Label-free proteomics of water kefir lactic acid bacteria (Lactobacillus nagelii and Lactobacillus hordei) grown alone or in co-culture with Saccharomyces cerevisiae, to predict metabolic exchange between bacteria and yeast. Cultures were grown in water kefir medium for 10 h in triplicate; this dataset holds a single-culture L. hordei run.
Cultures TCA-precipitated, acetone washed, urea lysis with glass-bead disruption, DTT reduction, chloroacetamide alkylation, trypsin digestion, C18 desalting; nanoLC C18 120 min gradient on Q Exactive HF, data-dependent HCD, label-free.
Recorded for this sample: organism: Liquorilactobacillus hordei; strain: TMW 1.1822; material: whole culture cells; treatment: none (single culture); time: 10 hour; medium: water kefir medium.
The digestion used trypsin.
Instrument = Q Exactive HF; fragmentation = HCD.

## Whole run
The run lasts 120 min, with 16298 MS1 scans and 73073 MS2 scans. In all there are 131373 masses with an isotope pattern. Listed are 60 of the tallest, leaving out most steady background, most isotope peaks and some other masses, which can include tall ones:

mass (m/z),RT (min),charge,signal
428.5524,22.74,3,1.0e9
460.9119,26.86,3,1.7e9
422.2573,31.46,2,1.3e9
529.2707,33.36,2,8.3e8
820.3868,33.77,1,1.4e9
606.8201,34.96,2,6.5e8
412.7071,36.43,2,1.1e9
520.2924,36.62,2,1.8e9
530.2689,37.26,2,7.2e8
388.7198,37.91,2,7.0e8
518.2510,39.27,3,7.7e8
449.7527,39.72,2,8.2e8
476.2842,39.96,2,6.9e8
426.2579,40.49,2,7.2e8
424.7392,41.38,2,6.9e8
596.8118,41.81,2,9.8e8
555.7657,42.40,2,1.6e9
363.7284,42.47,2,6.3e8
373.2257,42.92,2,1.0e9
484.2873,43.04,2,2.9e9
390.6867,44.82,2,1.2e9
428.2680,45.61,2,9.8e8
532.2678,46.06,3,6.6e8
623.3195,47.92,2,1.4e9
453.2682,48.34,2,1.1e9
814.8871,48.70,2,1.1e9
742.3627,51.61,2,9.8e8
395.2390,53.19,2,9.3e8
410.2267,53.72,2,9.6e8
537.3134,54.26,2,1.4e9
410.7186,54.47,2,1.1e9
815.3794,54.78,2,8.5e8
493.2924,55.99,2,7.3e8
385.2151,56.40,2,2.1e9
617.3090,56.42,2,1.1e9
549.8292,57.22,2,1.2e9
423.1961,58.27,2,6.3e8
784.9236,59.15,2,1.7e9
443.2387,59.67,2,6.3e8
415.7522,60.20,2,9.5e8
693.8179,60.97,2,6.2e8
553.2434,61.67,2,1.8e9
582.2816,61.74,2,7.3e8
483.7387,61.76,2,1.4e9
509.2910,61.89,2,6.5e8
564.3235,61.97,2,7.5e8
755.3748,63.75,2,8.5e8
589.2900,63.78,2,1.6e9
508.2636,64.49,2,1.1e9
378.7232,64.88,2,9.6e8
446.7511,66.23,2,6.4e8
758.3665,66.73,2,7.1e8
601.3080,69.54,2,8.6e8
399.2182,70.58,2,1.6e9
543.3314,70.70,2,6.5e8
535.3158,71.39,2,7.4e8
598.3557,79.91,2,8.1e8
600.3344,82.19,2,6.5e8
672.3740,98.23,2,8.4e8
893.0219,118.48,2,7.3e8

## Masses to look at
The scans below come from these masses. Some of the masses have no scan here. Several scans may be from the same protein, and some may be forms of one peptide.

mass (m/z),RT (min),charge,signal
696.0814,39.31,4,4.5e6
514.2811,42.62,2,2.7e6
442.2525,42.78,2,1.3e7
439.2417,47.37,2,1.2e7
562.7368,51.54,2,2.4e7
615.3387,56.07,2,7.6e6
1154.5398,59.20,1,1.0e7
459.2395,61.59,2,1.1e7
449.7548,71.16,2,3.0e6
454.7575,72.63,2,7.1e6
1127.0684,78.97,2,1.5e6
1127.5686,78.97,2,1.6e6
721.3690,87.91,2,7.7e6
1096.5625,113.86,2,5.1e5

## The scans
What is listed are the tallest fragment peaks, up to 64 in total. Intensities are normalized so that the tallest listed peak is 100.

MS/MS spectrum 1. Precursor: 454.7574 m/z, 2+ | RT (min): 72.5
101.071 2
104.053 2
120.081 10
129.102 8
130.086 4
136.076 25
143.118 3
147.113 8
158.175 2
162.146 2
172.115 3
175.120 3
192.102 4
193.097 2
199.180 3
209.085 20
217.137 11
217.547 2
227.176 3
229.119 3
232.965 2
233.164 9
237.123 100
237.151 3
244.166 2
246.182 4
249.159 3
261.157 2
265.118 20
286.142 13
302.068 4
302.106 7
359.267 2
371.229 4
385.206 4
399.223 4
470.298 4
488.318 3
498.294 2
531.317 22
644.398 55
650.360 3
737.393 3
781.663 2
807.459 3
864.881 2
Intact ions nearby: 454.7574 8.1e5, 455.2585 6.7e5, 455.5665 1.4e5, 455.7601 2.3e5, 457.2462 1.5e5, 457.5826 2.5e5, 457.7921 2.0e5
Peptide candidates: {"TYLGDLVK": "high, 99%"}
Protein: Iron ABC transporter substrate-binding protein (BSQ49_09330, A0A3Q8CE20, Liquorilactobacillus hordei)
Annotation: 129.10 [y1-H2O] | 130.09 [y1-NH3] | 136.08 [Y immonium] | 147.11 [y1] | 229.12 [internal-DL] | 237.12 [a2] | 246.18 [y2] | 265.12 [b2] | 286.14 [internal-LGD] | 359.27 [y3] | 385.21 [internal-GDLV] | 399.22 [internal-LGDL] | 531.32 [y5] | 644.40 [y6] | 807.46 [y7]

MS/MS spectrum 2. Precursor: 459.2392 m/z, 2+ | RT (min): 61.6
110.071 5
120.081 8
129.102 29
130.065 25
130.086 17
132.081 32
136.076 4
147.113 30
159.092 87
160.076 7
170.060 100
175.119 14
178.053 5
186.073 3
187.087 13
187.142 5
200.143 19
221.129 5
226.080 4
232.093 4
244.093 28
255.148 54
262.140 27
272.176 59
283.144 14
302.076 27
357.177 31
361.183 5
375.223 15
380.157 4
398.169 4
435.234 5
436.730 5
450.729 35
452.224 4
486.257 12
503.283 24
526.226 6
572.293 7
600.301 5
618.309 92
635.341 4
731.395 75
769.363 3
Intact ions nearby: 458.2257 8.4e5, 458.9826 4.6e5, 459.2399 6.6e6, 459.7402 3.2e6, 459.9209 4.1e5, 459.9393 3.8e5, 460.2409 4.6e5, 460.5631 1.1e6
Peptide candidates: {"WLDQIDK": "high, 99%"}
Protein: Iron ABC transporter substrate-binding protein (BSQ49_09330, A0A3Q8CE20, Liquorilactobacillus hordei)
Annotation: 129.10 [y1-H2O] | 130.09 [y1-NH3] | 147.11 [y1] | 159.09 [W immonium] | 244.09 [internal-DQ] | 262.14 [y2] | 272.18 [a2] | 357.18 [internal-LDQ] | 375.22 [y3] | 450.73 [p-NH3++] | 486.26 [y4-NH3] | 503.28 [y4] | 526.23 [b4-NH3] | 600.30 [y5-H2O] | 618.31 [y5] | 731.40 [y6]

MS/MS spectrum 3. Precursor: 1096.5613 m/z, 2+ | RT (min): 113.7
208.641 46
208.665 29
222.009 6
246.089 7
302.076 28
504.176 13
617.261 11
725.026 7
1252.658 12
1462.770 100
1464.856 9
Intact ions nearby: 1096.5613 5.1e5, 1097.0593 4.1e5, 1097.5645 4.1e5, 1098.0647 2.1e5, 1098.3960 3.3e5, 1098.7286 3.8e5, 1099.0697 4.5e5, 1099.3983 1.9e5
Peptide candidates: {"MNEELLPLGSVVYLEEGTAK": "fairly high, 90%"}
Protein: DUF4176 domain-containing protein (BSQ49_01780, A0A3S6QN62, Liquorilactobacillus hordei)
Annotation: 246.09 [b2] | 504.18 [b4] | 617.26 [b5] | 1252.66 [y12] | 1462.77 [y14]

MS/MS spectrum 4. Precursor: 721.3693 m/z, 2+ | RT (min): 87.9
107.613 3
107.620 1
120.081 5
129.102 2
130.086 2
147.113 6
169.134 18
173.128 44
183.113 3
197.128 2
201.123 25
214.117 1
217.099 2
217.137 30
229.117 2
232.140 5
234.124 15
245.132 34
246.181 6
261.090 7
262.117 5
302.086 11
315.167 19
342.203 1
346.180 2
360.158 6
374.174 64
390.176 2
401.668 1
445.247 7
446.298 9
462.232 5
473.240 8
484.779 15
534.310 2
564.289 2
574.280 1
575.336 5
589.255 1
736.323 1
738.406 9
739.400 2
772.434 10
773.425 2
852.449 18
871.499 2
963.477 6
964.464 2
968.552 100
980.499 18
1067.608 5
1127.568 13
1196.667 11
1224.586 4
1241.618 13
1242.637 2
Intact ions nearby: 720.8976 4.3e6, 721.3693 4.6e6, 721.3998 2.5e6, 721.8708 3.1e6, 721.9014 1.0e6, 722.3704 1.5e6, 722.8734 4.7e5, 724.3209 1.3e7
Peptide candidates: {"SLNFQNYESLVK": "high, 99%"}
Protein: Iron ABC transporter substrate-binding protein (BSQ49_09330, A0A3Q8CE20, Liquorilactobacillus hordei)
Annotation: 120.08 [F immonium] | 129.10 [y1-H2O] | 130.09 [y1-NH3] | 147.11 [y1] | 173.13 [a2] | 183.11 [b2-H2O] | 201.12 [b2] | 246.18 [y2] | 315.17 [b3] | 390.18 [internal-NFQ] | 446.30 [y4] | 462.23 [b4] | 564.29 [y9++] | 575.34 [y5] | 738.41 [y6] | 852.45 [y7] | 963.48 [y8-NH3] | 980.50 [y8] | 1127.57 [y9] | 1224.59 [y10-NH3] | 1241.62 [y10]
Further peaks fit a co-eluting peptide: IMEVPVGEQLIGR (2+), giving 232.14 [y2] | 245.13 [b2] | 374.17 [b3] | 473.24 [b4] | 772.43 [y7] | 871.50 [y8] | 968.55 [y9] | 1196.67 [y11]

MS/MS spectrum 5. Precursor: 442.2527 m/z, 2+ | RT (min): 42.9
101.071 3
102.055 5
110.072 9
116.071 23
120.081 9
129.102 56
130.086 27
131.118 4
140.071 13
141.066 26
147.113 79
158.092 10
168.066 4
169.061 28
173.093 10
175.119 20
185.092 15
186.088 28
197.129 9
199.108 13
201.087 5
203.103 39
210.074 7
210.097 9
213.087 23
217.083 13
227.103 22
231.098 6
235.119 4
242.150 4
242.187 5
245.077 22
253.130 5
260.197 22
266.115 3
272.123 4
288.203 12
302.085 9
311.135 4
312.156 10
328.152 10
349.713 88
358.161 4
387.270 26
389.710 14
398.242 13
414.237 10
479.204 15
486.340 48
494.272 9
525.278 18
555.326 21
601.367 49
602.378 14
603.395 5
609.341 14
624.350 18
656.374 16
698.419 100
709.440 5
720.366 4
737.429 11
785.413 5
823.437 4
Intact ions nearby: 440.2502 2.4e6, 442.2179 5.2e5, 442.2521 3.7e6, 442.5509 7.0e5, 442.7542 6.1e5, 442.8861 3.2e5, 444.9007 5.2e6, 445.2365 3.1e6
Peptide candidates: {"ANPDVVIR": "high, 99%"}
Protein: Iron ABC transporter substrate-binding protein (BSQ49_09330, A0A3Q8CE20, Liquorilactobacillus hordei)
Annotation: 158.09 [a2] | 169.06 [b2-NH3] | 175.12 [y1] | 186.09 [b2] | 266.12 [b3-NH3] | 288.20 [y2] | 312.16 [internal-PDV] | 349.71 [y6++] | 387.27 [y3] | 486.34 [y4] | 601.37 [y5] | 698.42 [y6]

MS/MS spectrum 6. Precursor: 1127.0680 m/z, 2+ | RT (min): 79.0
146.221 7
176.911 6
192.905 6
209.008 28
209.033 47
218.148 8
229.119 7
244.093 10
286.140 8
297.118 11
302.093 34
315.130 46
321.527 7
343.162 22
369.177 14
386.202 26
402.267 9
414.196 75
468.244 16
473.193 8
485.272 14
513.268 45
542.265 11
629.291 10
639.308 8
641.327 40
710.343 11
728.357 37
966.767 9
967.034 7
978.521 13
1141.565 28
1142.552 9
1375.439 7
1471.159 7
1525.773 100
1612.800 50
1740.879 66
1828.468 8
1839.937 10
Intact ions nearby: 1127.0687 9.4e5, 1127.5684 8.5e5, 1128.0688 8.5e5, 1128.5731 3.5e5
Peptide candidates: {"AGGEVVGASPSSLYTTASSEAIAK": "fairly high, 90%"}
Protein: Iron ABC transporter substrate-binding protein (BSQ49_09330, A0A3Q8CE20, Liquorilactobacillus hordei)
Annotation: 218.15 [y2] | 229.12 [internal-EV] | 244.09 [internal-GGE] | 286.14 [internal-GEV] | 297.12 [b4-H2O] | 315.13 [b4] | 343.16 [internal-GGEV] | 386.20 [a5] | 402.27 [y4] | 414.20 [b5] | 485.27 [a6] | 513.27 [b6] | 641.33 [b8] | 710.34 [b9-H2O] | 728.36 [b9] | 978.52 [y10] | 1141.57 [y11] | 1525.77 [y15] | 1612.80 [y16] | 1740.88 [y18] | 1839.94 [y19]

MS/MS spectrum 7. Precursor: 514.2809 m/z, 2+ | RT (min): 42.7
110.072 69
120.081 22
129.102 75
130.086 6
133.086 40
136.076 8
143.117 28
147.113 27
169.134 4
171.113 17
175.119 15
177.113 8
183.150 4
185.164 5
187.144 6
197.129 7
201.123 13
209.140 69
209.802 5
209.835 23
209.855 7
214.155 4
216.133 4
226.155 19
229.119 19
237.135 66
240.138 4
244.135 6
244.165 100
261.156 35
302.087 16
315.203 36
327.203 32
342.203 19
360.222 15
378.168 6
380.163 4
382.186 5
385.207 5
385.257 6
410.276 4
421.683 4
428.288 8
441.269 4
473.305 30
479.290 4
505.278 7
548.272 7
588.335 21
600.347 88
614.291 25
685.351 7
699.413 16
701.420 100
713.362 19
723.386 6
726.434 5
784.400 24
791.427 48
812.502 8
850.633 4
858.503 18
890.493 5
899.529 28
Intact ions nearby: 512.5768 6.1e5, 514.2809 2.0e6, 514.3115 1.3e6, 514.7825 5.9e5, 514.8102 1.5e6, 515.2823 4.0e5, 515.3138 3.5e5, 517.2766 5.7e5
Peptide candidates: {"HVYDVVAPK": "high, 99%"}
Protein: Iron ABC transporter substrate-binding protein (BSQ49_09330, A0A3Q8CE20, Liquorilactobacillus hordei)
Annotation: 110.07 [H immonium] | 129.10 [y1-H2O] | 130.09 [y1-NH3] | 136.08 [Y immonium] | 147.11 [y1] | 209.14 [a2] | 226.16 [y2-H2O] | 237.14 [b2] | 244.17 [y2] | 315.20 [y3] | 378.17 [internal-VYD] | 382.19 [b3-H2O] | 385.21 [internal-DVVA] | 505.28 [p-H2O++] | 614.29 [b5] | 713.36 [b6] | 784.40 [b7] | 791.43 [y7] | 890.49 [y8]

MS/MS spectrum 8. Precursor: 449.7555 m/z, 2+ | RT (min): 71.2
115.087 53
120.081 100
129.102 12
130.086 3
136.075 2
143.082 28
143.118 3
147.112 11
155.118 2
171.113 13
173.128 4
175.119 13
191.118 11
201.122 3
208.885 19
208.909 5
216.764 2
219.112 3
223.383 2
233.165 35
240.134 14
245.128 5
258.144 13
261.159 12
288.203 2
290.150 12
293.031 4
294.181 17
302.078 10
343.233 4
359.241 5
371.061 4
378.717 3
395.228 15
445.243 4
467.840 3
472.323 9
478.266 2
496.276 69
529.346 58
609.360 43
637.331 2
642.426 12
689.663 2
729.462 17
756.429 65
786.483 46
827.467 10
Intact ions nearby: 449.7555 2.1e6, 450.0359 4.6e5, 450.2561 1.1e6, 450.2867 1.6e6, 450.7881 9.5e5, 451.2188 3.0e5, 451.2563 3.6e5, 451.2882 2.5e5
Peptide candidates: {"AAFITTFK": "high, 99%"}
Protein: Iron ABC transporter substrate-binding protein (BSQ49_09330, A0A3Q8CE20, Liquorilactobacillus hordei)
Annotation: 115.09 [a2] | 120.08 [F immonium] | 129.10 [y1-H2O] | 130.09 [y1-NH3] | 143.08 [b2] | 147.11 [y1] | 191.12 [internal-AF-CO] | 219.11 [internal-AF] | 233.17 [internal-FI-CO] | 261.16 [internal-FI] | 290.15 [b3] | 294.18 [y2] | 378.72 [y6++] | 395.23 [y3] | 478.27 [y4-H2O] | 496.28 [y4] | 609.36 [y5] | 756.43 [y6] | 827.47 [y7]

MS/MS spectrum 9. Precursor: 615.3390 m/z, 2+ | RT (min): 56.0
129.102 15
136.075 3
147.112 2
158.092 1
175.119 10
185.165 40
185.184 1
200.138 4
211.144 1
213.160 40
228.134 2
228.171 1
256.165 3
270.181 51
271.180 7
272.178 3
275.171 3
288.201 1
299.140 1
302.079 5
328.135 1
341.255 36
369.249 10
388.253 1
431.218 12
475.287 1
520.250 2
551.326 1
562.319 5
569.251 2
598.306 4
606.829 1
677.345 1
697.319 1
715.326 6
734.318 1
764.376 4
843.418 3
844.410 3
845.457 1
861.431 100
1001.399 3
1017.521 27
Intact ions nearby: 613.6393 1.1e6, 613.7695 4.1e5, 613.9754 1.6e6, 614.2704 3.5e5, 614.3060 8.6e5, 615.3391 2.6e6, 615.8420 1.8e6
Peptide candidates: {"LVGVPSDSSLQK": "high, 99%"}
Protein: Iron ABC transporter substrate-binding protein (BSQ49_09330, A0A3Q8CE20, Liquorilactobacillus hordei)
Annotation: 129.10 [y1-H2O] | 147.11 [y1] | 185.17 [a2] | 213.16 [b2] | 256.17 [internal-VGV] | 270.18 [b3] | 275.17 [y2] | 341.26 [a4] | 369.25 [b4] | 388.25 [y3] | 431.22 [y8++] | 475.29 [y4] | 562.32 [y5] | 606.83 [p-NH3++] | 677.35 [y6] | 764.38 [y7] | 843.42 [y8-H2O] | 844.41 [y8-NH3] | 861.43 [y8] | 1017.52 [y10]

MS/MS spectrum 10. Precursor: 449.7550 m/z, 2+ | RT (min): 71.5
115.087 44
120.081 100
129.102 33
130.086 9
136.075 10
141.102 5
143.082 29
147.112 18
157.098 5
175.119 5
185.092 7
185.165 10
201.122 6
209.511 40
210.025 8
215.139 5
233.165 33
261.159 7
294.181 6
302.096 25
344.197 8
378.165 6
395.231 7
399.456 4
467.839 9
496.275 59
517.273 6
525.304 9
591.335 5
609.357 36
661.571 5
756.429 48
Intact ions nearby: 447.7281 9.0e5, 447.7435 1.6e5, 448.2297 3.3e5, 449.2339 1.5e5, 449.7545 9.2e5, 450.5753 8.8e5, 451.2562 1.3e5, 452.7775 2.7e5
Same precursor as scan 8 and at about the same time. Recurring here: scan 8's b2, y1, y2, y3, y4, y5 and y6.
Peptide candidates: {"AAFITTFK": "high, 99%"}
Protein: Iron ABC transporter substrate-binding protein (BSQ49_09330, A0A3Q8CE20, Liquorilactobacillus hordei)
Annotation: 115.09 [a2] | 120.08 [F immonium] | 129.10 [y1-H2O] | 130.09 [y1-NH3] | 143.08 [b2] | 147.11 [y1] | 215.14 [internal-IT] | 233.17 [internal-FI-CO] | 261.16 [internal-FI] | 294.18 [y2] | 395.23 [y3] | 496.28 [y4] | 609.36 [y5] | 756.43 [y6]

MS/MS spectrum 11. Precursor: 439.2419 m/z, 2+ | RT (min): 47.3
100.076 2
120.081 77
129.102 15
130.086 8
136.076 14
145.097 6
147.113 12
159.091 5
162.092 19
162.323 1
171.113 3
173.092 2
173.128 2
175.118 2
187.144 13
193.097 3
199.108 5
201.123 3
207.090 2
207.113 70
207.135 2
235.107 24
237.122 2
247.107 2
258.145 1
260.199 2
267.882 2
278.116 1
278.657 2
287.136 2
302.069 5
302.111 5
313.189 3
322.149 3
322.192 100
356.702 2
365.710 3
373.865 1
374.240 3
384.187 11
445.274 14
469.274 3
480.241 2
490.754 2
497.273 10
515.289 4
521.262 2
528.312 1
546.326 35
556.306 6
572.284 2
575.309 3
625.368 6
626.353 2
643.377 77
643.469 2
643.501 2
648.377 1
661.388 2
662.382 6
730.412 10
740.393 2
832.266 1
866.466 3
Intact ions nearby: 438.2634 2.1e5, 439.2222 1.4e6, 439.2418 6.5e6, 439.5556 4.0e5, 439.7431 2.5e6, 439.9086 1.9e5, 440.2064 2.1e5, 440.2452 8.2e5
Peptide candidates: {"FSPTANLK": "high, 99%"}
Protein: Iron ABC transporter substrate-binding protein (BSQ49_09330, A0A3Q8CE20, Liquorilactobacillus hordei)
Annotation: 120.08 [F immonium] | 129.10 [y1-H2O] | 130.09 [y1-NH3] | 145.10 [internal-TA-CO] | 147.11 [y1] | 171.11 [internal-PT-CO] | 173.09 [internal-TA] | 199.11 [internal-PT] | 207.11 [a2] | 235.11 [b2] | 260.20 [y2] | 287.14 [internal-TAN] | 313.19 [y6-H2O++] | 322.19 [y6++] | 356.70 [y7-H2O++] | 365.71 [y7++] | 374.24 [y3] | 384.19 [internal-PTAN] | 445.27 [y4] | 497.27 [internal-PTANL] | 528.31 [y5-H2O] | 546.33 [y5] | 625.37 [y6-H2O] | 626.35 [y6-NH3] | 643.38 [y6] | 730.41 [y7]

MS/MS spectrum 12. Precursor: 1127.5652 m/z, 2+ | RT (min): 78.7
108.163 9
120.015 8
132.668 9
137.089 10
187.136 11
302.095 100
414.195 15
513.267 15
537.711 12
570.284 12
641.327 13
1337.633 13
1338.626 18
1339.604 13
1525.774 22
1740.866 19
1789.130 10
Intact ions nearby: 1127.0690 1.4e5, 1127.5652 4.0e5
Peptide candidates: {"AGGEVVGASPSSLYTTASSEAIAK isolated at M+1": "low, 60%", "none of these": "low, 40%"}
Protein: Iron ABC transporter substrate-binding protein (BSQ49_09330, A0A3Q8CE20, Liquorilactobacillus hordei), if the peptide is right
Annotation: 414.20 [b5] | 513.27 [b6] | 570.28 [b7] | 641.33 [b8] | 1525.77 [y15] | 1740.87 [y18]

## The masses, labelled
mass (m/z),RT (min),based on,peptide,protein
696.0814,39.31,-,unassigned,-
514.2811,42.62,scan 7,HVYDVVAPK,Iron ABC transporter substrate-binding protein (A0A3Q8CE20)
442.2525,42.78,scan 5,ANPDVVIR,Iron ABC transporter substrate-binding protein (A0A3Q8CE20)
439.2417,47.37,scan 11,FSPTANLK,Iron ABC transporter substrate-binding protein (A0A3Q8CE20)
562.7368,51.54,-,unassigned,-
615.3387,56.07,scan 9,LVGVPSDSSLQK,Iron ABC transporter substrate-binding protein (A0A3Q8CE20)
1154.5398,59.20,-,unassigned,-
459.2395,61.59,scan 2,WLDQIDK,Iron ABC transporter substrate-binding protein (A0A3Q8CE20)
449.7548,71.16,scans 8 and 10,AAFITTFK,Iron ABC transporter substrate-binding protein (A0A3Q8CE20)
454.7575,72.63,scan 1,TYLGDLVK,Iron ABC transporter substrate-binding protein (A0A3Q8CE20)
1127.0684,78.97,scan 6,AGGEVVGASPSSLYTTASSEAIAK,Iron ABC transporter substrate-binding protein (A0A3Q8CE20)
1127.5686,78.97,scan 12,AGGEVVGASPSSLYTTASSEAIAK isolated at M+1 (uncertain),"Iron ABC transporter substrate-binding protein (A0A3Q8CE20), if the peptide is right"
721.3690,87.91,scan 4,SLNFQNYESLVK,Iron ABC transporter substrate-binding protein (A0A3Q8CE20)
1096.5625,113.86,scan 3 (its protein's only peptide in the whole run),MNEELLPLGSVVYLEEGTAK,DUF4176 domain-containing protein (A0A3S6QN62) (rests on one peptide)

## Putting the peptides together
- Scans 1, 2, 4, 5, 6, 7, 8, 9, 10 and 11: 9 peptides of Iron ABC transporter substrate-binding protein (BSQ49_09330, A0A3Q8CE20, Liquorilactobacillus hordei). These scans cover residues 43-54, 107-118, 171-178, 180-211, 222-229, 243-259 and 270-276 of its 276 residues. Scan 12 may belong here too.